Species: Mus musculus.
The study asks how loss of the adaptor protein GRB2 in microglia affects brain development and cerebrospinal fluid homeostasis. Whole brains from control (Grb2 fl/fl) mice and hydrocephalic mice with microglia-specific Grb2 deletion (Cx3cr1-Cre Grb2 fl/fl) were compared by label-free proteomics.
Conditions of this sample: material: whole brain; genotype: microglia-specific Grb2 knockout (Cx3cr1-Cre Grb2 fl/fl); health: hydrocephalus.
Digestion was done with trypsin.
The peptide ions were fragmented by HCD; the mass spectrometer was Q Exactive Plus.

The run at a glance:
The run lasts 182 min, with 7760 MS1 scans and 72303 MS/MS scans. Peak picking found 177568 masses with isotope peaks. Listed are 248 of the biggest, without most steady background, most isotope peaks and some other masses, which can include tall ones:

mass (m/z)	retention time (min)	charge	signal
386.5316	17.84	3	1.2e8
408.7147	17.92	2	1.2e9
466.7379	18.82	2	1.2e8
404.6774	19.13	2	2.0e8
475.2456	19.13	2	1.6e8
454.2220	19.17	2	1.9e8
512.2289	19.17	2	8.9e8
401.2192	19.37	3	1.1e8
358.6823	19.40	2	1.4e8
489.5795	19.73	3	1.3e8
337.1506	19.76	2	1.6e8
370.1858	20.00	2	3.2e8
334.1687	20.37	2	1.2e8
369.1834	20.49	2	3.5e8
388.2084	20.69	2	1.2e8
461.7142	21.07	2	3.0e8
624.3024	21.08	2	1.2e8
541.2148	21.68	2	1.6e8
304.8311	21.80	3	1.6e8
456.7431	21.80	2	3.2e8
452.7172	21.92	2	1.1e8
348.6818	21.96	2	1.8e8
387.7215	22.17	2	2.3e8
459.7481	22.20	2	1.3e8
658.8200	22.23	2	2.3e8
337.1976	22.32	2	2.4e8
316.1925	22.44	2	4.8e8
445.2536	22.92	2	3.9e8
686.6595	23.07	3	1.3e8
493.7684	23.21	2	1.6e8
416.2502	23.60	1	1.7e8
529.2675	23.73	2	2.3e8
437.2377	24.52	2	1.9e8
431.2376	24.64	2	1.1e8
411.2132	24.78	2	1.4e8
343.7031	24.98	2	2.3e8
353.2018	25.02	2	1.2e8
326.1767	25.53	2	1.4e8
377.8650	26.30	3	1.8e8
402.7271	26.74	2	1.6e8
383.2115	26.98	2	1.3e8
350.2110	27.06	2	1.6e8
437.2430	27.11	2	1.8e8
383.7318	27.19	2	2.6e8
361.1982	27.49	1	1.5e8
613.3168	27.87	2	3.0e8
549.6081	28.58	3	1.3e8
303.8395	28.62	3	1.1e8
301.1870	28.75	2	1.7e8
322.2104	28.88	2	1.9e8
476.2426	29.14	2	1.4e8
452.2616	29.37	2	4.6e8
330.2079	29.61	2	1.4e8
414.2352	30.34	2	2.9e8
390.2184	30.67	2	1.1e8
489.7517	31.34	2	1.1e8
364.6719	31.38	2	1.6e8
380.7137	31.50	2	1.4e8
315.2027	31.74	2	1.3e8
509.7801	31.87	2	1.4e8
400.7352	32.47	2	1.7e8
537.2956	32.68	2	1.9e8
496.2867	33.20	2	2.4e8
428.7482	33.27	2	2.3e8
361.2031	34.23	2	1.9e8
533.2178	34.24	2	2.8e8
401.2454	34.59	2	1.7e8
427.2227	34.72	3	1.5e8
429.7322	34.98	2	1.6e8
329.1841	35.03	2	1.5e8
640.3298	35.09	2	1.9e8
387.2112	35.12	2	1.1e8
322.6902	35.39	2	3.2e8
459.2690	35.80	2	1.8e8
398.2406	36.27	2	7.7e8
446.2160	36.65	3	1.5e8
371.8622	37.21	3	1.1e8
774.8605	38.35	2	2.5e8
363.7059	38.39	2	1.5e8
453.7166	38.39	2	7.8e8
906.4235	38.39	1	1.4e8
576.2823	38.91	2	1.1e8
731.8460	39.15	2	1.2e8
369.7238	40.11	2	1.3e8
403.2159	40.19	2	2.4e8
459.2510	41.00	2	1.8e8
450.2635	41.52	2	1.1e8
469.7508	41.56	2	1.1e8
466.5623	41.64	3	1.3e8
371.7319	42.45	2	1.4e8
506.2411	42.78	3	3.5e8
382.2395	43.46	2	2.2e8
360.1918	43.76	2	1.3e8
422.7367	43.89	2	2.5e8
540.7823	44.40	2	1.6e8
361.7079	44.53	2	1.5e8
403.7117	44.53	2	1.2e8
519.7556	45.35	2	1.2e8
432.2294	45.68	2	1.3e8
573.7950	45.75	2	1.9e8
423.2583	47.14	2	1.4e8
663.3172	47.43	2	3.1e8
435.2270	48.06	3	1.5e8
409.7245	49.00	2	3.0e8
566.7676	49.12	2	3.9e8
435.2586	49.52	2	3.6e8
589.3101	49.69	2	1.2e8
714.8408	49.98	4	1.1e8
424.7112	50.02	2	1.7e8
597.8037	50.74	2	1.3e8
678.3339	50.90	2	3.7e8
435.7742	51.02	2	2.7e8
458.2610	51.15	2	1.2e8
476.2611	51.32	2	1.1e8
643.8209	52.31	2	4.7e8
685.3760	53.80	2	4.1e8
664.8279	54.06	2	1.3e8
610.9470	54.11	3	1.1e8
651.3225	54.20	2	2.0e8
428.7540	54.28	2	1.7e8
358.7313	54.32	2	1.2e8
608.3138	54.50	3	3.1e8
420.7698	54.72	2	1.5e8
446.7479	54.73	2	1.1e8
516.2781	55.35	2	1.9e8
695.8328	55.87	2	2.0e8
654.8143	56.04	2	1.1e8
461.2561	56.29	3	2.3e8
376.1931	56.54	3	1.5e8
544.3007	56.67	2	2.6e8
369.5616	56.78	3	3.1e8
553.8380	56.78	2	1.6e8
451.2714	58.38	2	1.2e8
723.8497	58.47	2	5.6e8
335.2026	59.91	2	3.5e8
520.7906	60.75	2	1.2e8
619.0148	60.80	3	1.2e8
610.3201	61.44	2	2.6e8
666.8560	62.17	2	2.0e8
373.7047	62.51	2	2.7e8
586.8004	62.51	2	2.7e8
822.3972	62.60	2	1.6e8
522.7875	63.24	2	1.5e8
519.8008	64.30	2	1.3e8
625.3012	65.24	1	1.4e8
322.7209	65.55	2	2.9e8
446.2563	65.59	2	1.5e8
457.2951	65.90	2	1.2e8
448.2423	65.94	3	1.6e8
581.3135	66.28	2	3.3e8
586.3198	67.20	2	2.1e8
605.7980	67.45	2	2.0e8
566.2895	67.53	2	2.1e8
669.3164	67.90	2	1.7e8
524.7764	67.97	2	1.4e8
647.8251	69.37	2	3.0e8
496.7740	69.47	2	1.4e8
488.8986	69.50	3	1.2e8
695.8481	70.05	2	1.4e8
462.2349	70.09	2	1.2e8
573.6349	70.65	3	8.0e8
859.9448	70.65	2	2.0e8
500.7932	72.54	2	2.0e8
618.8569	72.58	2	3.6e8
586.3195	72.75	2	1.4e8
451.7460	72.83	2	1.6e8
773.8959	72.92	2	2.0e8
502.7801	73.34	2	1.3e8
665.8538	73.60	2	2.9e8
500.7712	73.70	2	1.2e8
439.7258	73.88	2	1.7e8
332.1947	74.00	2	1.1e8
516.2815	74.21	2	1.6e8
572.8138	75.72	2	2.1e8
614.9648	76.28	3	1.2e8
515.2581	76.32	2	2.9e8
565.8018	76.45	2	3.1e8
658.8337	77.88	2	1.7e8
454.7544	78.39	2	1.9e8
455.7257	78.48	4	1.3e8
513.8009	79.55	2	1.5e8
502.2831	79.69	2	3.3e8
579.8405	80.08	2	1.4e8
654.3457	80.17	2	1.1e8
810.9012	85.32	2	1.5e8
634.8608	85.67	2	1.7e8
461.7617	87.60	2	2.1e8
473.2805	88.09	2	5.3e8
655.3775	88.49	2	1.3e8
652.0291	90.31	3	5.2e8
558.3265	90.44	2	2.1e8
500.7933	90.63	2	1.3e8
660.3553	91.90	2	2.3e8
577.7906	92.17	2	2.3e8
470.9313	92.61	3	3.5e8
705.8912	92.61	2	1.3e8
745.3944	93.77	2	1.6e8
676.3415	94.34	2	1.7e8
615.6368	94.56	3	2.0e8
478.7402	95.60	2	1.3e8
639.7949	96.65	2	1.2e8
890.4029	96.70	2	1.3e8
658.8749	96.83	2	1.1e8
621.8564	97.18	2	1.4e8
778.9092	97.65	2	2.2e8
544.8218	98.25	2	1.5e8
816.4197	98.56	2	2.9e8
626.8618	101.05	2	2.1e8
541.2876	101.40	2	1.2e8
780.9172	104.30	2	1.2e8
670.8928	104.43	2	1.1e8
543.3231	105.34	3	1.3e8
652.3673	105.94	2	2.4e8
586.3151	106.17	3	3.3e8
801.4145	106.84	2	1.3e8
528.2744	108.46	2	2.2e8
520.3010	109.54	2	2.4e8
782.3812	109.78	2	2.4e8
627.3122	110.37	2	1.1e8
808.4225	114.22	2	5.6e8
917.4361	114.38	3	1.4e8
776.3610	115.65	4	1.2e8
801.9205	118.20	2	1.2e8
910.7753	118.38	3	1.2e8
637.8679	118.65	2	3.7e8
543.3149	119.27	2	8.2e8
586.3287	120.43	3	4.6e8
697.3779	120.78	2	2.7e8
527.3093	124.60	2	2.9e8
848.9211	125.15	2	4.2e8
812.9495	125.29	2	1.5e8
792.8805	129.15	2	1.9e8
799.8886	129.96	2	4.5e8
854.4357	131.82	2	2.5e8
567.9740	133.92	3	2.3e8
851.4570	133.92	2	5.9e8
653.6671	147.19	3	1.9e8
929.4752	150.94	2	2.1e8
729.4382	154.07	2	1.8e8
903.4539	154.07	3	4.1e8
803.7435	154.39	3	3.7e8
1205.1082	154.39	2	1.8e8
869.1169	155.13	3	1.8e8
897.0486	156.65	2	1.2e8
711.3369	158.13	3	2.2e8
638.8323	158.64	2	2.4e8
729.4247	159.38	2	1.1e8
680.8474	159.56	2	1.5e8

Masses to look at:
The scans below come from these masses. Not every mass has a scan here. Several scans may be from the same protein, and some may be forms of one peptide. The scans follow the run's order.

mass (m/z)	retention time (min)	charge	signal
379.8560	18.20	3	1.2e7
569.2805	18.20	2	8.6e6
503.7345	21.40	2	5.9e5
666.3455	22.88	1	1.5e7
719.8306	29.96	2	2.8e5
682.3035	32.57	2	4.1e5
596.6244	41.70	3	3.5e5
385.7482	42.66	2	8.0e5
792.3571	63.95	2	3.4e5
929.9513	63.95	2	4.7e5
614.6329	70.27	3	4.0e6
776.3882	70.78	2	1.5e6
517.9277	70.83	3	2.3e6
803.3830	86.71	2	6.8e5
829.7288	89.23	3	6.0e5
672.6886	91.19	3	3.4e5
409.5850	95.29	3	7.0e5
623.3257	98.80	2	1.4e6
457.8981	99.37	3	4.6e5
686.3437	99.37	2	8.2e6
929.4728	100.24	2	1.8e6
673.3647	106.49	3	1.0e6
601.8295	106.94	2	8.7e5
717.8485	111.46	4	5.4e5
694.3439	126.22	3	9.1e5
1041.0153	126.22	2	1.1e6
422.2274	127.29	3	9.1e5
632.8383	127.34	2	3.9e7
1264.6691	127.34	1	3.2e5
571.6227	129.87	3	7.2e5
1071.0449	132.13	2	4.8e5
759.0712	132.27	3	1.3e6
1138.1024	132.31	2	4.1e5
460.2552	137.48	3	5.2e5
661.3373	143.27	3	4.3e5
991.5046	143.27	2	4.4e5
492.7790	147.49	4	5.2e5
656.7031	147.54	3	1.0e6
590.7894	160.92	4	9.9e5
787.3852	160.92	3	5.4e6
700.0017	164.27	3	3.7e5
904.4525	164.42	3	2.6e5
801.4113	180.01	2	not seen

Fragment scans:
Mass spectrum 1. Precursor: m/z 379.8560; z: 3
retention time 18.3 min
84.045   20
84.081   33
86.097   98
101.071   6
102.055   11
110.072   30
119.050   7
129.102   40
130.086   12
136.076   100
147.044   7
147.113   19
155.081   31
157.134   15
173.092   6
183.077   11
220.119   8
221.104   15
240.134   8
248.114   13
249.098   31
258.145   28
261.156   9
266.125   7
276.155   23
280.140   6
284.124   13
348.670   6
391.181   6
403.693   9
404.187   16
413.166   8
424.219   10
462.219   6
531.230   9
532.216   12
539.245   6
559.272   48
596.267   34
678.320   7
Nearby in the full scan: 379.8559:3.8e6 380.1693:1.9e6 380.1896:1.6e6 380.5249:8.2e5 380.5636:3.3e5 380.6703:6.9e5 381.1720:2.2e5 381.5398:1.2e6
Best candidate: EAIQHPADEK
Reliability: 99%
Other contenders: none
Fragment ions: 86.097: imm L/I, 559.272: y5, 129.102: y1-H2O, 84.081: imm K-NH3, 110.072: imm H, 258.145: y2-H2O, 276.155: y2, 84.045: imm E-H2O, 147.113: y1, 404.187: y7-NH3++, 284.124: int(PAD), 130.086: y1-NH3, 102.055: a1, 183.077: b2-H2O, 424.219: b4-H2O, 403.693: y7-H2O++, 413.166: int(PADE), 678.320: y6-H2O, 266.125: int(QH), 101.071: imm Q, 173.092: a2, 280.140: y5++, 348.670: y6++, 391.181: y3, 462.219: y4

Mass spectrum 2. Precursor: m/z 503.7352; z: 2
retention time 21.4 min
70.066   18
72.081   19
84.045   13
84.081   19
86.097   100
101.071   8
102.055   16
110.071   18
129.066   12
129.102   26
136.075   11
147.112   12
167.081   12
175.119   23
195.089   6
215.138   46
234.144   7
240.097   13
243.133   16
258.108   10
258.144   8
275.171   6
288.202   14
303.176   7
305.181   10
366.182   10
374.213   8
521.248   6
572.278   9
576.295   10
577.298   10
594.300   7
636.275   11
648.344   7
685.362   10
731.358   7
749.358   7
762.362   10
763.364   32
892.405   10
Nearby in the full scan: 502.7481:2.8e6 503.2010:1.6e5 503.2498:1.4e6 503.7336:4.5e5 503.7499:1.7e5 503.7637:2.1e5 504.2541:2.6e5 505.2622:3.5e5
Best candidate: EQLDM[Oxidation]AGAR
Reliability: 99%
Other contenders: none
Fragment ions: 86.097: imm L/I, 175.119: y1, 102.055: a1, 84.045: imm E-H2O, 240.097: b2-H2O, 636.275: y6, 685.362: y7-CH4SO, 258.108: b2, 572.278: y6-CH4SO, 374.213: y4, 101.071: imm Q, 303.176: y3, 749.358: y7, 521.248: y5

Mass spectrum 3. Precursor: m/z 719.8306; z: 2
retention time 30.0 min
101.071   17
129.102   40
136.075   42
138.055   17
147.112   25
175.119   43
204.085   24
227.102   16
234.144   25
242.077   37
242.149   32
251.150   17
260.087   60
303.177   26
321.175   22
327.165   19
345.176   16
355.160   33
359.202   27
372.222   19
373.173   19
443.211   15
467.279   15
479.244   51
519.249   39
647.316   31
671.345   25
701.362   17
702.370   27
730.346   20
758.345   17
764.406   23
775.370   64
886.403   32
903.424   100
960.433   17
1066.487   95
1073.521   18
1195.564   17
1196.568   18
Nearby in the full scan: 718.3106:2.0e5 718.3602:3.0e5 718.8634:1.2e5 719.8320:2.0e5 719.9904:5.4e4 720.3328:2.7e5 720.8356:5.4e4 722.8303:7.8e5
Best candidate: DGSLYQQQSEQR
Reliability: 99%
Other contenders: none
Fragment ions: 903.424: y7, 1066.487: y8, 775.370: y6, 260.087: b3, 175.119: y1, 136.075: imm Y, 519.249: y4, 242.077: b3-H2O, 355.160: b4-H2O, 886.403: y7-NH3, 647.316: y5, 303.177: y2, 373.173: b4, 758.345: y6-NH3, 101.071: imm Q, 345.176: a4, 443.211: y7-H2O++

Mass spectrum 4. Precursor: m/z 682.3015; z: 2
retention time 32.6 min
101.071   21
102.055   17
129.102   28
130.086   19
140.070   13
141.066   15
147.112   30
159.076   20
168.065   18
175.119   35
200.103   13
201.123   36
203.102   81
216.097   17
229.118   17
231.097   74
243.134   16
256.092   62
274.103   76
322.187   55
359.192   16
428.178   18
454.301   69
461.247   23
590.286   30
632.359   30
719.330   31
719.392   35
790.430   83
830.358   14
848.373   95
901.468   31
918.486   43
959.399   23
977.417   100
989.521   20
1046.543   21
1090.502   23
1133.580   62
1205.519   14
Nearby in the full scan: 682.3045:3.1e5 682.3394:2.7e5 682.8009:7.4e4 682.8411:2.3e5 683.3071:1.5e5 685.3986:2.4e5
Best candidate: ASDLEEEENATR
Reliability: 99%
Other contenders: none
Fragment ions: 977.417: y8, 848.373: y7, 274.103: b3, 256.092: b3-H2O, 175.119: y1, 719.330: y6, 590.286: y5, 959.399: y8-H2O, 1090.502: y9, 461.247: y4, 159.076: b2, 102.055: imm E, 141.066: b2-H2O, 830.358: y7-H2O, 1205.519: y10

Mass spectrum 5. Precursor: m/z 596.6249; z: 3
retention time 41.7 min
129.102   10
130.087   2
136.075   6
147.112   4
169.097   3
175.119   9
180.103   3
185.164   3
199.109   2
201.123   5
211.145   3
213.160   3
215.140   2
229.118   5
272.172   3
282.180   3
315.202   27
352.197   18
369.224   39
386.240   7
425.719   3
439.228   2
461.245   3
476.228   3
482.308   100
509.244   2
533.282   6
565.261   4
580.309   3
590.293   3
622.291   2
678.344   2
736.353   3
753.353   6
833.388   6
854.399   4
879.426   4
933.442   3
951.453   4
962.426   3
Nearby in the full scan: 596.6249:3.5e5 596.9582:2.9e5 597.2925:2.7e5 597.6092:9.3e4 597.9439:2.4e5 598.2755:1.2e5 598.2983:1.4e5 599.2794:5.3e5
Best candidate: APAQAPEATPTYETGQR
Reliability: 99%
Other contenders: none
Fragment ions: 175.119: y1, 136.075: imm Y, 753.353: y6, 951.453: y8, 854.399: y7, 461.245: y4, 169.097: b2, 736.353: b8, 933.442: y8-H2O, 590.293: y5, 476.228: y8++, 439.228: b5

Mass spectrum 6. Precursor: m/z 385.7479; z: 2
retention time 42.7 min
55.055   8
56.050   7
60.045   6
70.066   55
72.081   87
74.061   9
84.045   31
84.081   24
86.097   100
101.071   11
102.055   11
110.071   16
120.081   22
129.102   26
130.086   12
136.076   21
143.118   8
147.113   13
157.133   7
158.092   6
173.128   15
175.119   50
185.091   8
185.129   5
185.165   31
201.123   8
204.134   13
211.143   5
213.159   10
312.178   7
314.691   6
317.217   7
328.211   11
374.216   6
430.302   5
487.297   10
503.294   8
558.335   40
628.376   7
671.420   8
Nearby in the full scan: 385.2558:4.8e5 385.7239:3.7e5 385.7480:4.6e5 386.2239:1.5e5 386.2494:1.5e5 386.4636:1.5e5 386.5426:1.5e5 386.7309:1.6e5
Best candidate: VLALQAR
Reliability: 50%
Other contenders: VLAIQAR, 50%
These differ only by I and L, which have the same mass.
Fragment ions for the leading candidate: 86.097: imm L/I, 72.081: imm V, 175.119: y1, 558.335: y5, 185.165: a2, 84.045: imm Q-NH3, 101.071: imm Q, 213.159: b2, 487.297: y4, 671.420: y6, 157.133: int(LA-CO), 374.216: y3, 158.092: y1-NH3, 185.129: int(LA)

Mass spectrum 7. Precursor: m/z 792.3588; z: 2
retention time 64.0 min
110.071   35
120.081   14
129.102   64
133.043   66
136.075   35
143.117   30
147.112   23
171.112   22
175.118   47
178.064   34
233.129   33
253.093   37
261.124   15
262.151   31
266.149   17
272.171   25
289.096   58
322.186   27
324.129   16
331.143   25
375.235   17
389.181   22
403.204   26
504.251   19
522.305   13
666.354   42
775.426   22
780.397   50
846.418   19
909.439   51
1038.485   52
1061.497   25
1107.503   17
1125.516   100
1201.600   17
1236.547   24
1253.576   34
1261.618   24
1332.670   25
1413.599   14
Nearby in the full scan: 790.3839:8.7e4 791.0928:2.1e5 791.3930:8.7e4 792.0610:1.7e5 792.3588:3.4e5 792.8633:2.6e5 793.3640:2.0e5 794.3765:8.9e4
Best candidate: GIC[Carbamidomethyl]QSEENGSFLSR
Reliability: 99%
Other contenders: none
Fragment ions: 1125.516: y10, 133.043: imm C(cam), 289.096: int(C[Carbamidomethyl]Q), 1038.485: y9, 909.439: y8, 780.397: y7, 175.118: y1, 666.354: y6, 1253.576: y11, 262.151: y2, 143.117: a2, 331.143: b3, 1236.547: y11-NH3, 171.112: b2, 1107.503: y10-H2O, 375.235: y3, 120.081: imm F, 1413.599: y12, 522.305: y4

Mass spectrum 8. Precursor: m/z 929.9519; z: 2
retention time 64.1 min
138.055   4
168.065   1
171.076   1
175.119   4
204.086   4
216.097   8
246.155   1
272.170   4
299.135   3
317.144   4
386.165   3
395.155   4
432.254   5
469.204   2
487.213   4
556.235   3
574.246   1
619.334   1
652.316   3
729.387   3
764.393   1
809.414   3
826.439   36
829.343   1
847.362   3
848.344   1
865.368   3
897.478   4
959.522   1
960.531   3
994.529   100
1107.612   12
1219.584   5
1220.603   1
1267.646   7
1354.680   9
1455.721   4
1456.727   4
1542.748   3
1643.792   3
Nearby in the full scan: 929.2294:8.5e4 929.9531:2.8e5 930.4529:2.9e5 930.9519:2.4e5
Best candidate: SQTSTSC[Carbamidomethyl]LPAPPAESVAR
Reliability: 99%
Other contenders: none
Fragment ions: 994.529: y10, 826.439: y8, 1107.612: y11, 1354.680: y13, 216.097: b2, 1267.646: y12, 432.254: y4, 317.144: b3, 1456.727: y14 13C, 175.119: y1, 487.213: b5-H2O, 1455.721: y14, 897.478: y9, 299.135: b3-H2O, 386.165: b4-H2O, 729.387: y7, 1542.748: y15, 809.414: y8-NH3, 1643.792: y16, 847.362: b8-H2O, 865.368: b8, 574.246: b6-H2O, 246.155: y2, 848.344: b8-NH3

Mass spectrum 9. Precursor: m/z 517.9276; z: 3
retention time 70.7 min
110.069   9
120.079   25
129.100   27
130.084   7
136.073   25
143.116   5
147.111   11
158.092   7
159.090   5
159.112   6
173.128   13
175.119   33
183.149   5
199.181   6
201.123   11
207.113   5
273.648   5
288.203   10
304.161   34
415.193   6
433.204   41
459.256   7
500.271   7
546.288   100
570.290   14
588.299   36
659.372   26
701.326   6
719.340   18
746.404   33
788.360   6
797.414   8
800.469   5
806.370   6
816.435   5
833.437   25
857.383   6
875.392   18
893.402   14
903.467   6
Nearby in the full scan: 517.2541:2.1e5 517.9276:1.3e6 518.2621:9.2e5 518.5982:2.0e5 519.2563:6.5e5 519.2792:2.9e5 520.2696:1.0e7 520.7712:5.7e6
Best candidate: KTGTAEMSSILEER
Reliability: 99%
Other contenders: none
Fragment ions: 546.288: y4, 433.204: y3, 588.299: b6, 304.161: y2, 746.404: y6, 175.119: y1, 659.372: y5, 833.437: y7, 875.392: b9-H2O, 719.340: b7, 893.402: b9, 570.290: b6-H2O, 173.128: int(SI-CO), 201.123: int(SI), 158.092: y1-NH3, 459.256: b5, 788.360: b8-H2O, 415.193: y3-H2O, 701.326: b7-H2O, 806.370: b8, 273.648: y4++

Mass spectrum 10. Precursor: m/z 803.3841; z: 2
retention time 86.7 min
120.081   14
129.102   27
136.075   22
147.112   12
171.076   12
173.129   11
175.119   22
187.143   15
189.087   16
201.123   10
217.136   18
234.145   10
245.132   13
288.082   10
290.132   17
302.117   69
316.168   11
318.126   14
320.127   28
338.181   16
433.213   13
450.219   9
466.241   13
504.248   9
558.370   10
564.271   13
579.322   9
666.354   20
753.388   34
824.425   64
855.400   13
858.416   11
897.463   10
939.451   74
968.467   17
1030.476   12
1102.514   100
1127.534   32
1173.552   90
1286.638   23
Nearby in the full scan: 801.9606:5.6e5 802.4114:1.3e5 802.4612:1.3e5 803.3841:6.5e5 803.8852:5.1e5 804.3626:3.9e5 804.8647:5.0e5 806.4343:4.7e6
Best candidate: STMLAYDASSIQYR
Reliability: 99%
Other contenders: none
Fragment ions: 1102.514: y9, 1173.552: y10, 939.451: y8, 302.117: b3-H2O, 824.425: y7, 753.388: y6, 320.127: b3, 1286.638: y11, 136.075: imm Y, 175.119: y1, 666.354: y5, 217.136: int(ML-CO), 338.181: y2, 189.087: b2, 245.132: int(ML), 433.213: b4, 466.241: y3, 171.076: b2-H2O, 173.129: int(SI-CO), 316.168: int(MLA), 201.123: int(SI), 579.322: y4, 504.248: b5

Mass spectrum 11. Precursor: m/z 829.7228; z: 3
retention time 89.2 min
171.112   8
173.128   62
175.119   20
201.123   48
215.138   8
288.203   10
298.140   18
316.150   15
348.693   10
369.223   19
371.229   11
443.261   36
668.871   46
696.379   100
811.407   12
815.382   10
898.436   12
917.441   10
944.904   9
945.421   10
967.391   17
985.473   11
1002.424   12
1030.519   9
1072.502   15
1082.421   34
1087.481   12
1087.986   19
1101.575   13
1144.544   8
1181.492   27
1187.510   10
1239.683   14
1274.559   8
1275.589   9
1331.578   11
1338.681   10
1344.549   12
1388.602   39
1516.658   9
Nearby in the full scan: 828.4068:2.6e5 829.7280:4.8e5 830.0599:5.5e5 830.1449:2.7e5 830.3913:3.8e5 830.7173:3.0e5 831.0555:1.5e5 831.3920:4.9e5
Best candidate: SLLGLDSGDLQGGSDSSSDPSTHVR
Reliability: 99%
Other contenders: none
Fragment ions: 696.379: y6, 173.128: a2, 201.123: b2, 1388.602: y14, 175.119: y1, 1087.986: y22++ 13C, 298.140: int(LDS-H2O), 1072.502: y10, 316.150: int(LDS), 1002.424: y20++, 898.436: y8, 1087.481: y22++, 811.407: y7, 371.229: b4, 1331.578: y13, 985.473: y9, 348.693: y6++, 815.382: y16++, 1516.658: y15, 1274.559: y12, 171.112: int(LG)

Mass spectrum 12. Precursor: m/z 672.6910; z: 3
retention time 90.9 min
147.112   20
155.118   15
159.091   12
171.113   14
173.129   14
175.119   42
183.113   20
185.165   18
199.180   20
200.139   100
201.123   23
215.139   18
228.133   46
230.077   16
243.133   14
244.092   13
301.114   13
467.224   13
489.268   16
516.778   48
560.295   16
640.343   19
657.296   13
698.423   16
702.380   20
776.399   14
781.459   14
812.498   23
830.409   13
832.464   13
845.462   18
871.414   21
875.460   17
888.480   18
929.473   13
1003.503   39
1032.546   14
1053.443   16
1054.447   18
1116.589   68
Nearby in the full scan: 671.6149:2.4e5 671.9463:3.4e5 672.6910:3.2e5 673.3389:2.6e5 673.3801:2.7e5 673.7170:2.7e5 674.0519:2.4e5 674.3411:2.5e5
Best candidate: ASIEIANESGETPLDIAKR at M+2
Reliability: 50%
Other contenders: none
Fragment ions: 175.119: y1, 812.498: y7, 698.423: y6-NH3

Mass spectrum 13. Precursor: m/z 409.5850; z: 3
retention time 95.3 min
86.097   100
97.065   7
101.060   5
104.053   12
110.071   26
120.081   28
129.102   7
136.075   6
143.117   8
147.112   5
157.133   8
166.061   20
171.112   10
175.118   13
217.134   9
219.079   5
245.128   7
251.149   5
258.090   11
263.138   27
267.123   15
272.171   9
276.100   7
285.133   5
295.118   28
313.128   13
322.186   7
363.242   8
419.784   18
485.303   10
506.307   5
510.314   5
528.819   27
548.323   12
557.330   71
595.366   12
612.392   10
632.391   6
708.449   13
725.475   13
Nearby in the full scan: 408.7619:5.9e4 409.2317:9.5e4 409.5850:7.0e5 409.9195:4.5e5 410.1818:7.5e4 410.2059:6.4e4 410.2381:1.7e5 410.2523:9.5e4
Best candidate: LGSMILALRPR
Reliability: 99%
Other contenders: none
Fragment ions: 86.097: imm L/I, 557.330: y10++, 528.819: y9++, 419.784: y7++, 175.118: y1, 708.449: y6-NH3, 725.475: y6, 548.323: y10-H2O++, 104.053: imm M, 595.366: y5-NH3, 258.090: int(GSM-H2O), 485.303: y8++, 612.392: y5, 171.112: b2, 272.171: y2, 143.117: a2, 363.242: y6++, 276.100: int(GSM), 219.079: int(SM)

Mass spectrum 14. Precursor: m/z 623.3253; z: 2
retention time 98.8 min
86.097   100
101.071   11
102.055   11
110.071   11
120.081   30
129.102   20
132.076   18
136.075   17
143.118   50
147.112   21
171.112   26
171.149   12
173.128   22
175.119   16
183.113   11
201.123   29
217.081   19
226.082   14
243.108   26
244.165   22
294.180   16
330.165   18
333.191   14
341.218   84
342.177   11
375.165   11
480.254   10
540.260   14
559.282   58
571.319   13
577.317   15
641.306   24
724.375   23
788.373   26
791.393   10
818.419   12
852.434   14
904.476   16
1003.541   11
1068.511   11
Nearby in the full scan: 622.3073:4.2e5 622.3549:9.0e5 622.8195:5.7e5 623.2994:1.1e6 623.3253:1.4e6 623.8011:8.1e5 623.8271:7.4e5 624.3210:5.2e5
Best candidate: NQVLTLEDWK
Reliability: 99%
Other contenders: none
Fragment ions: 86.097: imm L/I, 341.218: int(QVL), 243.108: b2, 147.112: y1, 129.102: y1-H2O, 904.476: y7, 333.191: y2, 226.082: b2-NH3, 101.071: imm Q, 102.055: imm E, 1003.541: y8, 342.177: b3, 791.393: y6

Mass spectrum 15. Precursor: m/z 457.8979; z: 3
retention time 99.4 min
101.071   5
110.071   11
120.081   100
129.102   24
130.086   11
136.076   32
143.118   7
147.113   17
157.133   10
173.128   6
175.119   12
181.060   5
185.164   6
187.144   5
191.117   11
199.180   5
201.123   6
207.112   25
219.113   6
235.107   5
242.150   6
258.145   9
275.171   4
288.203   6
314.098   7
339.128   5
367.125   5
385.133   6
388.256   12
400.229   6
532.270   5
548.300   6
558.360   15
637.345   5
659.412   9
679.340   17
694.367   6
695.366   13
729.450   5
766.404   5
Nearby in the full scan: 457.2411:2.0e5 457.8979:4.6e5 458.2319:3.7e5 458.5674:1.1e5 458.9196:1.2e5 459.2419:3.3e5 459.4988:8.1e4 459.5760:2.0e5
Best candidate: EDSAYFTGILQK
Reliability: 90%
Other contenders: none
Fragment ions: 120.081: imm F, 136.076: imm Y, 207.112: int(AY-CO), 129.102: y1-H2O, 147.113: y1, 558.360: y5, 388.256: y3, 130.086: y1-NH3, 659.412: y6, 258.145: y2-NH3, 314.098: b3-H2O, 242.150: int(LQ), 385.133: b4-H2O, 235.107: int(AY), 101.071: imm Q, 275.171: y2

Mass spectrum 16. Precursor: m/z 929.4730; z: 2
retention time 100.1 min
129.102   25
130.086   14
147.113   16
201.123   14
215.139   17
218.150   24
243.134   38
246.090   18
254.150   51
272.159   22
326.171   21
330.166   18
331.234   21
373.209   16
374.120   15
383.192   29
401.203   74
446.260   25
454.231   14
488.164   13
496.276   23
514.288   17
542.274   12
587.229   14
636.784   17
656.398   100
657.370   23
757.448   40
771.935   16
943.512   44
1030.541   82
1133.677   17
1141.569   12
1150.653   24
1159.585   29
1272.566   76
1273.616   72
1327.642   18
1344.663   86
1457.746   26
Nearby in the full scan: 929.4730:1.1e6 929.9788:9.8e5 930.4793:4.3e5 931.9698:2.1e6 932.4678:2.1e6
Best candidate: ASIEIANESGETPLDIAK
Reliability: 99%
Other contenders: none
Fragment ions: 656.398: y6, 1344.663: y13, 1030.541: y10, 401.203: b4, 1273.616: y12, 254.150: b3-H2O, 943.512: y9, 757.448: y7, 243.134: int(IE), 383.192: b4-H2O, 1159.585: y11, 1457.746: y14, 129.102: y1-H2O, 446.260: y4, 218.150: y2, 496.276: b5-H2O, 272.159: b3, 331.234: y3, 326.171: int(PLD), 330.166: int(SIE), 1327.642: y13-NH3, 514.288: b5, 215.139: int(IE-CO), 147.113: y1, 373.209: a4, 130.086: y1-NH3, 201.123: y2-NH3, 1141.569: y11-H2O

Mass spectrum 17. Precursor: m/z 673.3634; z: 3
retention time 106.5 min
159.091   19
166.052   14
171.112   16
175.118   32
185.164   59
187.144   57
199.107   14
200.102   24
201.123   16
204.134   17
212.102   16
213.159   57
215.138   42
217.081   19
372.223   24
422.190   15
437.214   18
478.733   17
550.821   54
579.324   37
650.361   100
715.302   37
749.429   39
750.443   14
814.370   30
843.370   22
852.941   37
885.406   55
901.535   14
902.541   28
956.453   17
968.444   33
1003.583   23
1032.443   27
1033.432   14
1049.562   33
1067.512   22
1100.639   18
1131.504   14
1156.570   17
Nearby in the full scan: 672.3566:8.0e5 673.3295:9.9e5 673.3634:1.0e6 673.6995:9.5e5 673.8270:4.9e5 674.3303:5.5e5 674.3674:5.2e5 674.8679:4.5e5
Best candidate: LSLPPHEGPGGNLVAGALYR
Reliability: 90%
Other contenders: none
Fragment ions: 650.361: y6, 749.429: y7, 852.941: y17++, 579.324: y5, 175.118: y1, 200.102: int(AGA), 1156.570: b12, 201.123: b2, 212.102: int(GPG)

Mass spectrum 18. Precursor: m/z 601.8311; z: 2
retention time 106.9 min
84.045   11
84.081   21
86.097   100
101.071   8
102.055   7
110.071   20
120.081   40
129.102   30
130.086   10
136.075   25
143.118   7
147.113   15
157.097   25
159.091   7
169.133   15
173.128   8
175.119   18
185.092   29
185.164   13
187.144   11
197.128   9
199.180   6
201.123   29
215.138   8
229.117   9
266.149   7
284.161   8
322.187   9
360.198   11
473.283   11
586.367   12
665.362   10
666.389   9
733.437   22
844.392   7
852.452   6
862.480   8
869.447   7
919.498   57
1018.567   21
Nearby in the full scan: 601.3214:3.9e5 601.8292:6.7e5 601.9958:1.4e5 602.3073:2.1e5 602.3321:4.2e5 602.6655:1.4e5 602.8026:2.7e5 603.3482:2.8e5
Best candidate: SPVGEFLLAGGR
Reliability: 99%
Other contenders: none
Fragment ions: 86.097: imm L/I, 919.498: y9, 120.081: imm F, 185.092: b2, 157.097: a2, 733.437: y7, 1018.567: y10, 175.119: y1, 169.133: int(PV-CO), 586.367: y6, 84.045: imm E-H2O, 473.283: y5, 360.198: y4, 197.128: int(PV), 862.480: y8, 284.161: b3, 102.055: imm E, 266.149: b3-H2O

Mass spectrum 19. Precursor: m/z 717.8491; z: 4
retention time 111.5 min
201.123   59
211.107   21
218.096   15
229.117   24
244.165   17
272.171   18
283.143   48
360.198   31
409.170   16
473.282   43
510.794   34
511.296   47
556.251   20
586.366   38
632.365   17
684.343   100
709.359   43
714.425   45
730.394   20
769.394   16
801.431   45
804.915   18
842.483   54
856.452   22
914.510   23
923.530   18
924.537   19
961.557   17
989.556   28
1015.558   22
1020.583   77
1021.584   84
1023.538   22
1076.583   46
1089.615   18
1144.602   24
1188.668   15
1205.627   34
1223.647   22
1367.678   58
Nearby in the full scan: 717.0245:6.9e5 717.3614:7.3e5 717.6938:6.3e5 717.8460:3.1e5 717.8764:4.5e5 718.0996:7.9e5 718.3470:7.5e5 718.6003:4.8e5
Best candidate: SPPVAMETASTGMAAVPDALDHSPSSTLK
Reliability: 60%
Other contenders: none
Fragment ions: 684.343: y13++, 1367.678: y13, 360.198: y7++, 856.452: y8, 804.915: y16++, 632.365: y6, 769.394: y15++

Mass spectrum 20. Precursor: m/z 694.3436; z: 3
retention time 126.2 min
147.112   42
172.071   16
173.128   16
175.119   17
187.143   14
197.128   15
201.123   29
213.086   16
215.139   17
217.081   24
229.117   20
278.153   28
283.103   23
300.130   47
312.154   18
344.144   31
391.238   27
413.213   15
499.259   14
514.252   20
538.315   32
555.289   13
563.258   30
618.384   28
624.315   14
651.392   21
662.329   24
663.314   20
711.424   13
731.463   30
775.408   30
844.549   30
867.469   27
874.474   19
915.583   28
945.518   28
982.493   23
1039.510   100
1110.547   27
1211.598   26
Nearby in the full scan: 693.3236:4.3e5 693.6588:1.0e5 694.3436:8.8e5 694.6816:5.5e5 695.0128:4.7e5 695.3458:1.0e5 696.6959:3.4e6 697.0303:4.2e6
Best candidate: NGQLAASVETAGDSELFLMK
Reliability: 99%
Other contenders: none
Fragment ions: 1039.510: y9, 300.130: b3, 147.112: y1, 201.123: int(VE-CO), 278.153: y2, 1110.547: y10, 867.469: y7, 391.238: y3, 1211.598: y11, 217.081: int(SE), 283.103: b3-NH3, 982.493: y8, 651.392: y5, 229.117: int(VE), 172.071: b2, 413.213: b4, 624.315: b7-H2O, 555.289: b6

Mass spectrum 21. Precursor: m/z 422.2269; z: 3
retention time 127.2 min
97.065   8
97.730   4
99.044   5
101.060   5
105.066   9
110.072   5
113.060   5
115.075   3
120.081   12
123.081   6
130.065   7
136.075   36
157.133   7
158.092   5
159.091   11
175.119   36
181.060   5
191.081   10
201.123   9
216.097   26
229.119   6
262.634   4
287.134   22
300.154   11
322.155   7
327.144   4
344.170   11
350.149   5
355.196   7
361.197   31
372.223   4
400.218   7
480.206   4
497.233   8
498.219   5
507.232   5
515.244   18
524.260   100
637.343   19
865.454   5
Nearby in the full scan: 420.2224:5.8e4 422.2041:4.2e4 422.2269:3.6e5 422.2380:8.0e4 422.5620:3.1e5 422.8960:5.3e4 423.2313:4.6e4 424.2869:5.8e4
Best candidate: SQAIDLLYWR
Reliability: 99%
Other contenders: none
Fragment ions: 524.260: y3, 136.075: imm Y, 175.119: y1, 361.197: y2, 216.097: b2, 287.134: b3, 637.343: y4, 515.244: b5, 300.154: int(AID), 344.170: y2-NH3, 159.091: imm W, 201.123: int(ID-CO), 497.233: b5-H2O, 322.155: int(YW-CO), 400.218: b4, 229.119: int(ID), 350.149: int(YW), 158.092: y1-NH3, 507.232: y3-NH3, 865.454: y6, 498.219: b5-NH3, 262.634: y3++, 372.223: a4

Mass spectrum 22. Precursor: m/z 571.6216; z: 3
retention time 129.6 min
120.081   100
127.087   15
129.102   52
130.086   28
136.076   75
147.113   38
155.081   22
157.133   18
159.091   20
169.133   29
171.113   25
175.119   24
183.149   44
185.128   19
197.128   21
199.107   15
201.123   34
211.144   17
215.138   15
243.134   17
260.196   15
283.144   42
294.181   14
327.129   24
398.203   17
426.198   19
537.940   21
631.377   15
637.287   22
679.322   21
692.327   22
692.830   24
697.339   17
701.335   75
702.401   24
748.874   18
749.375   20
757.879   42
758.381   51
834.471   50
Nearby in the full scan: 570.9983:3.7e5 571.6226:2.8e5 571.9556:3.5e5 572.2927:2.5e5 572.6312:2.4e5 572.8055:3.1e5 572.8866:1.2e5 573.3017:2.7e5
Best candidate: not identified

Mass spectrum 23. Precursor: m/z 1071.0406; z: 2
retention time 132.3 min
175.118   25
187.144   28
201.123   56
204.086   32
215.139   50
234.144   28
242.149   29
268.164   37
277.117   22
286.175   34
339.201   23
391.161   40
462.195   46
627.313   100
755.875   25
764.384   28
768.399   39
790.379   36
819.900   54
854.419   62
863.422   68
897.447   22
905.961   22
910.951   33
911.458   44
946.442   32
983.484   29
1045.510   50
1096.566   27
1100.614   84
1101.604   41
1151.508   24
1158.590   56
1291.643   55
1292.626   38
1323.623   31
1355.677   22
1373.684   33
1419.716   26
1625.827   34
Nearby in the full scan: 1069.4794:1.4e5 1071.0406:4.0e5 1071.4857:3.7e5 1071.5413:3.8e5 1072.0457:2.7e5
Best candidate: FENAFLSHVISQHQSLLGN
Reliability: 99%
Other contenders: none
Fragment ions: 863.422: b15++, 854.419: b15-H2O++, 1158.590: b10, 201.123: int(LS), 819.900: b14++, 1045.510: b9, 462.195: b4, 911.458: b16-NH3++, 391.161: b3, 768.399: y7, 910.951: b16-H2O++, 1373.684: b12, 946.442: b8, 983.484: y9, 1096.566: y10, 1419.716: y13, 755.875: b13++, 277.117: b2, 1355.677: b12-H2O

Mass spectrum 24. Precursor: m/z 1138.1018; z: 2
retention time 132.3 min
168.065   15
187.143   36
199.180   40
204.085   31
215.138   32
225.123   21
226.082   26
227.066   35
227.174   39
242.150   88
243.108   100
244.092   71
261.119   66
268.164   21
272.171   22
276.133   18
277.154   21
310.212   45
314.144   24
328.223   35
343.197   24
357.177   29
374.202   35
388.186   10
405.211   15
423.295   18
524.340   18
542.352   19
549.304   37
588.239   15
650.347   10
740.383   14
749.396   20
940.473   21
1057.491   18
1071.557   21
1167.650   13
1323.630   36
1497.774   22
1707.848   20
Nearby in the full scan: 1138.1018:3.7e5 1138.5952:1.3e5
Best candidate: IITITGTQDQIQNAQYLLQN
Reliability: 90%
Other contenders: none
Fragment ions: 243.108: y2-H2O, 244.092: y2-NH3, 261.119: y2, 310.212: b3-H2O, 199.180: a2, 227.174: b2, 374.202: y3, 328.223: b3, 357.177: y3-NH3, 314.144: int(QNA), 1497.774: b14, 1071.557: b10, 542.352: b5, 423.295: b4-H2O, 524.340: b5-H2O, 405.211: int(QYL), 650.347: y5

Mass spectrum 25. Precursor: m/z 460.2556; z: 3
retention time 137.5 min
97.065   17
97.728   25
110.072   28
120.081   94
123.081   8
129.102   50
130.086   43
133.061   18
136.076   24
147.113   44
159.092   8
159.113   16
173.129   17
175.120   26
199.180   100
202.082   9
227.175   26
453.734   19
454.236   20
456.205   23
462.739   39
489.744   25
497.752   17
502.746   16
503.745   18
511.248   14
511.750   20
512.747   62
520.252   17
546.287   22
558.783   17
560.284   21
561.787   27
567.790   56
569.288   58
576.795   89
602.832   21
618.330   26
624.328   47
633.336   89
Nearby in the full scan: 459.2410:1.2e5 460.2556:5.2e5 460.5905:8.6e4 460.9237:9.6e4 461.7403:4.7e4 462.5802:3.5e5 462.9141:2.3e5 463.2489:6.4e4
Best candidate: IILDLISESPIK with a calcium ion in place of two protons (+37.947 Da); the site is not settled
Reliability: 40%
Other contenders: none
Fragment ions: 199.180: a2, 576.795: y10++, 633.336: y11++, 567.790: y10-H2O++, 129.102: y1-H2O, 624.328: y11-H2O++, 147.113: y1, 130.086: y1-NH3, 462.739: y8++, 227.175: b2, 454.236: y8-H2O++ 13C, 453.734: y8-H2O++, 520.252: y9++, 511.248: y9-H2O++

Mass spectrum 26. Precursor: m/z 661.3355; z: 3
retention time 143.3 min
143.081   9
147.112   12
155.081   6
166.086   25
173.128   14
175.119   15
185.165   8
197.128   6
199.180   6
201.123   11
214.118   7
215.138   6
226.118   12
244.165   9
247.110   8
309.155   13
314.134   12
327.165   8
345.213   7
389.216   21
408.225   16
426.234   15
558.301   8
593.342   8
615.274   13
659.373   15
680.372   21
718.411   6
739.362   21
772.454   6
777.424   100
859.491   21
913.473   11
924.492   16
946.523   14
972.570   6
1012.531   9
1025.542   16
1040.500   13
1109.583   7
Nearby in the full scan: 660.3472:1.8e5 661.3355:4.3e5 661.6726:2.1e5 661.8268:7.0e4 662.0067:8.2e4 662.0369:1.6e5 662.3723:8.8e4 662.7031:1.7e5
Best candidate: PGATVPTDFATFPSSAFLR
Reliability: 99%
Other contenders: none
Fragment ions: 777.424: y7, 680.372: y6, 389.216: y7++, 739.362: b8, 408.225: b5-H2O, 1025.542: y9, 924.492: y8, 426.234: b5, 175.119: y1, 173.128: int(TV-CO), 309.155: b4-H2O, 1040.500: b11-H2O, 314.134: int(PTD), 226.118: b3, 201.123: int(TV), 593.342: y5, 327.165: b4, 197.128: int(VP), 155.081: b2

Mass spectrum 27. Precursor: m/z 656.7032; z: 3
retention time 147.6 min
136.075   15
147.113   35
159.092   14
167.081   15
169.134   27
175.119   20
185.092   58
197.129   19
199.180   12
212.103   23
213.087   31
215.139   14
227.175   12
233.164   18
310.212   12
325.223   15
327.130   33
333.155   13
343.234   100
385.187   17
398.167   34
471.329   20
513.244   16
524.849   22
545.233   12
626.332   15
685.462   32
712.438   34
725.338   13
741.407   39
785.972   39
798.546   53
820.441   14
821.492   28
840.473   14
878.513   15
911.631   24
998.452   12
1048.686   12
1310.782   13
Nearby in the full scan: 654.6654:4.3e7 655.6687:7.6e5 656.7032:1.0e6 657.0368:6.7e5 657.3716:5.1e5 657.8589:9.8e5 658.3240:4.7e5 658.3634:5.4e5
Best candidate: DPNAFLFDHLLTLKPVK
Reliability: 99%
Other contenders: none
Fragment ions: 343.234: y3, 185.092: a2, 798.546: y7, 785.972: y13++, 147.113: y1, 398.167: b4, 712.438: y12++, 327.130: b3, 685.462: y6, 213.087: b2, 821.492: y14++, 169.134: int(PV-CO), 911.631: y8, 212.103: int(PN), 524.849: y9++, 471.329: y4, 197.129: int(PV), 513.244: int(LFDH), 325.223: y3-H2O, 878.513: y15++, 215.139: int(LT), 1310.782: y11, 333.155: int(NAF), 1048.686: y9, 227.175: int(LL), 545.233: b5, 199.180: int(LL-CO)

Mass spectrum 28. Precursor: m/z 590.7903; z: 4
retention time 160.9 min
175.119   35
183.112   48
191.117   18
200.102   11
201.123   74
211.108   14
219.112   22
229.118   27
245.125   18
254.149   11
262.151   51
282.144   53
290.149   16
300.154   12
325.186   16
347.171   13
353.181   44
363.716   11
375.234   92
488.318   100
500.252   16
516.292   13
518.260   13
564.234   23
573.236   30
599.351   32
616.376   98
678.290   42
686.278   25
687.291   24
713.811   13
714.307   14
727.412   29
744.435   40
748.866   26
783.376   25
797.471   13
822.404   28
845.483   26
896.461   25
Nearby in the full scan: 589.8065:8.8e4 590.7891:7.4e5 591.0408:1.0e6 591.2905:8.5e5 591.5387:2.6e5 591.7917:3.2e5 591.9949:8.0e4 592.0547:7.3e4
Best candidate: EVAAFAQFGSDLDAATQQLLSR + a sodium ion in place of a proton (+21.982 Da) (site open)
Reliability: 90%
Other contenders: none
Fragment ions: 488.318: y4, 616.376: y5, 375.234: y3, 201.123: a2, 282.144: b3-H2O, 262.151: y2, 353.181: b4-H2O, 744.435: y6, 175.119: y1, 599.351: y5-NH3, 727.412: y6-NH3, 822.404: y15++, 229.118: b2, 845.483: y7, 748.866: y14++, 219.112: int(AF), 245.125: y2-NH3, 191.117: int(AF-CO), 290.149: int(AAF), 500.252: b5-H2O, 211.108: b2-H2O, 518.260: b5, 347.171: int(FAQ), 300.154: b3, 200.102: int(AQ), 363.716: y6-H2O++

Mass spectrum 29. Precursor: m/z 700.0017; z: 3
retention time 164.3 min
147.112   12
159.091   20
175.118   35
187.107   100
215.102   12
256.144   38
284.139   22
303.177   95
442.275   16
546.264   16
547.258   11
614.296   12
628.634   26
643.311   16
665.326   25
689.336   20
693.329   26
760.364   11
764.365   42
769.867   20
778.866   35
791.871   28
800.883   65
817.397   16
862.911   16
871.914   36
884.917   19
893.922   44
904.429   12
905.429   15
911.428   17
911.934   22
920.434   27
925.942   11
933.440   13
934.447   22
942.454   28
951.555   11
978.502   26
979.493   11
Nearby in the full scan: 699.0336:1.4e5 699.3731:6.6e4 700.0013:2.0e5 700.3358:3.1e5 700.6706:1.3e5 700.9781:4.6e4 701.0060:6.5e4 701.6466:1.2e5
Best candidate: DVPWGVDSLITLAFQDQR with a calcium ion in place of two protons (+37.947 Da) (unlocalised)
Reliability: 90%
Other contenders: none
Fragment ions: 187.107: a2, 303.177: y2, 800.883: y14++, 893.922: y15++, 764.365: y6, 256.144: int(PW-CO), 175.118: y1, 791.871: y14-H2O++, 942.454: y16++, 628.634: y16+++, 693.329: y5, 978.502: y8, 284.139: int(PW), 159.091: imm W, 884.917: y15-H2O++, 546.264: y4, 933.440: y16-H2O++, 215.102: b2

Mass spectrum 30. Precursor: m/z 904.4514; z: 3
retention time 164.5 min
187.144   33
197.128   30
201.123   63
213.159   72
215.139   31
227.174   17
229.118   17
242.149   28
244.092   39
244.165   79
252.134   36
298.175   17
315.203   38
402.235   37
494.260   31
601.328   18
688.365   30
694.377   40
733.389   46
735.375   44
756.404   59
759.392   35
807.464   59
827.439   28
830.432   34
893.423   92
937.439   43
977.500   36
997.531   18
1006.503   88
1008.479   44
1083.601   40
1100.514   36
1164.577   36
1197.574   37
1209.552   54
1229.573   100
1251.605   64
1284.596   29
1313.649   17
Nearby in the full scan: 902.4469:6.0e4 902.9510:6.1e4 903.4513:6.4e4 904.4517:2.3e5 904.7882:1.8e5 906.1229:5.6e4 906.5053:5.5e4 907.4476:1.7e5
Best candidate: VLIFTSPC[Carbamidomethyl]SVDQLSSALC[Carbamidomethyl]SMLSAPK
Reliability: 90%
Other contenders: none
Fragment ions: 893.423: y8, 1006.503: y9, 244.165: y2, 213.159: b2, 1251.605: y12, 733.389: y7, 315.203: y3, 402.235: y4, 1164.577: y11, 298.175: y3-NH3

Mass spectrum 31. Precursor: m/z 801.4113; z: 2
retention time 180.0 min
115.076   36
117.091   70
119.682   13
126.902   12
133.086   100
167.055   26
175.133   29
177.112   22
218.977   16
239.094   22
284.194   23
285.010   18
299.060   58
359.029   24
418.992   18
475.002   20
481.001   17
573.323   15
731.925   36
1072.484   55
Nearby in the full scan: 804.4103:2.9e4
Best candidate: SLWDPTGDLSPTRR at M+1
Reliability: 25%
Other contenders: none
Fragment ions: 1072.484: b10

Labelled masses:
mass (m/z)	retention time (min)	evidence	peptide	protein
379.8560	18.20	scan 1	EAIQHPADEK	Cyrib
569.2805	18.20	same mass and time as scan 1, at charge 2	EAIQHPADEK	Cyrib
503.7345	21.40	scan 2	EQLDM[Oxidation]AGAR	Dctn1
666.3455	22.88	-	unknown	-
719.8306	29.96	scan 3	DGSLYQQQSEQR	Map4k3
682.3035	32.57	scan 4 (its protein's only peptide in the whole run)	ASDLEEEENATR	Zc3h18 (rests on one peptide)
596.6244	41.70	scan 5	APAQAPEATPTYETGQR	Tsc2
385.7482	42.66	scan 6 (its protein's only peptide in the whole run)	VLALQAR (I or L uncertain)	Srpk1 (rests on one peptide)
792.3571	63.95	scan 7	GIC[Carbamidomethyl]QSEENGSFLSR	Dennd10
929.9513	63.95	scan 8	SQTSTSC[Carbamidomethyl]LPAPPAESVAR	Apbb1
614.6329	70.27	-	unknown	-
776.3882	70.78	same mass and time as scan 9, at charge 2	KTGTAEMSSILEER	Atp5f1a
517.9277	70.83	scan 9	KTGTAEMSSILEER	Atp5f1a
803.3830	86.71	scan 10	STMLAYDASSIQYR	Gabrb2
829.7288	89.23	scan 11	SLLGLDSGDLQGGSDSSSDPSTHVR	Tsc2
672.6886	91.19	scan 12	ASIEIANESGETPLDIAKR at M+2 (only a guess)	Asap2, if the peptide is right
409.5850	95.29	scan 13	LGSMILALRPR	Gdap1
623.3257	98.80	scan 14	NQVLTLEDWK	Tpmt
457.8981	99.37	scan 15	EDSAYFTGILQK	Rtn1
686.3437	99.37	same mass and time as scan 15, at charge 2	EDSAYFTGILQK	Rtn1
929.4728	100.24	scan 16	ASIEIANESGETPLDIAK	Asap2
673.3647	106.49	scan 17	LSLPPHEGPGGNLVAGALYR	Dctn1
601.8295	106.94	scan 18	SPVGEFLLAGGR	Tsc2
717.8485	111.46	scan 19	SPPVAMETASTGMAAVPDALDHSPSSTLK (uncertain)	Rtn1, if the peptide is right
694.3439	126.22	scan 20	NGQLAASVETAGDSELFLMK	Fscn1
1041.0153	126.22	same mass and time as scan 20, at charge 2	NGQLAASVETAGDSELFLMK	Fscn1
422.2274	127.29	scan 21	SQAIDLLYWR	a variant or close relative of Rtn1
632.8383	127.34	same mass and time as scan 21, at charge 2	SQAIDLLYWR	a variant or close relative of Rtn1
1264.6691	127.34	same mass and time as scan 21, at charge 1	SQAIDLLYWR	a variant or close relative of Rtn1
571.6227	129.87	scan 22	unknown	-
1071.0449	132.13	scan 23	FENAFLSHVISQHQSLLGN	Atp5f1a
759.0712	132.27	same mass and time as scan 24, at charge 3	IITITGTQDQIQNAQYLLQN	Hnrnpk
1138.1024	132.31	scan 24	IITITGTQDQIQNAQYLLQN	Hnrnpk
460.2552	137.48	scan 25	IILDLISESPIK + a calcium ion in place of two protons (+37.947 Da) (site open) (only a guess)	Hnrnpk, if the peptide is right
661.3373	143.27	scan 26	PGATVPTDFATFPSSAFLR	Dctn1
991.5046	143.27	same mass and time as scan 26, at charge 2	PGATVPTDFATFPSSAFLR	Dctn1
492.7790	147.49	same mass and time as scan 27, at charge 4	DPNAFLFDHLLTLKPVK	Eif3m
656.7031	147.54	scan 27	DPNAFLFDHLLTLKPVK	Eif3m
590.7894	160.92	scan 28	EVAAFAQFGSDLDAATQQLLSR plus a sodium ion in place of a proton (+21.982 Da), site not determined	Atp5f1a
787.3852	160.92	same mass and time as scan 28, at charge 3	EVAAFAQFGSDLDAATQQLLSR, carrying a sodium ion in place of a proton (+21.982 Da) at an undetermined site	Atp5f1a
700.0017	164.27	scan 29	DVPWGVDSLITLAFQDQR and a calcium ion in place of two protons (+37.947 Da), position not fixed by the fragments	Fscn1
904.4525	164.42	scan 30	VLIFTSPC[Carbamidomethyl]SVDQLSSALC[Carbamidomethyl]SMLSAPK	Tsc2
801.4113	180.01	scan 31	SLWDPTGDLSPTRR at M+1 (only a guess)	Gabrb2, if the peptide is right

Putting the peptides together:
- Scans 2, 17 and 26: 3 peptides of Dynactin subunit 1 (Dctn1, O08788). These scans cover residues 487-495, 1134-1153 and 1218-1236 of its 1281 residues.
- Scans 5, 11, 18 and 30: 4 peptides of Tuberin (Tsc2, Q61037). These scans cover residues 721-745, 1045-1056, 1079-1103 and 1784-1800 of its 1814 residues.
- Scans 9, 23 and 28: 3 peptides of ATP synthase F(1) complex subunit alpha, mitochondrial (Atp5f1a, Q03265). These scans cover residues 45-58, 442-463 and 507-525 of its 553 residues.
- Scans 15 and 21: 2 peptides of Reticulon-1 (Rtn1, Q8K0T0) or of its close relatives. Scan 19 may belong here too.
- Scans 20 and 29: 2 peptides of Fascin (Fscn1, Q61553). These scans cover residues 168-185 and 360-379 of its 493 residues.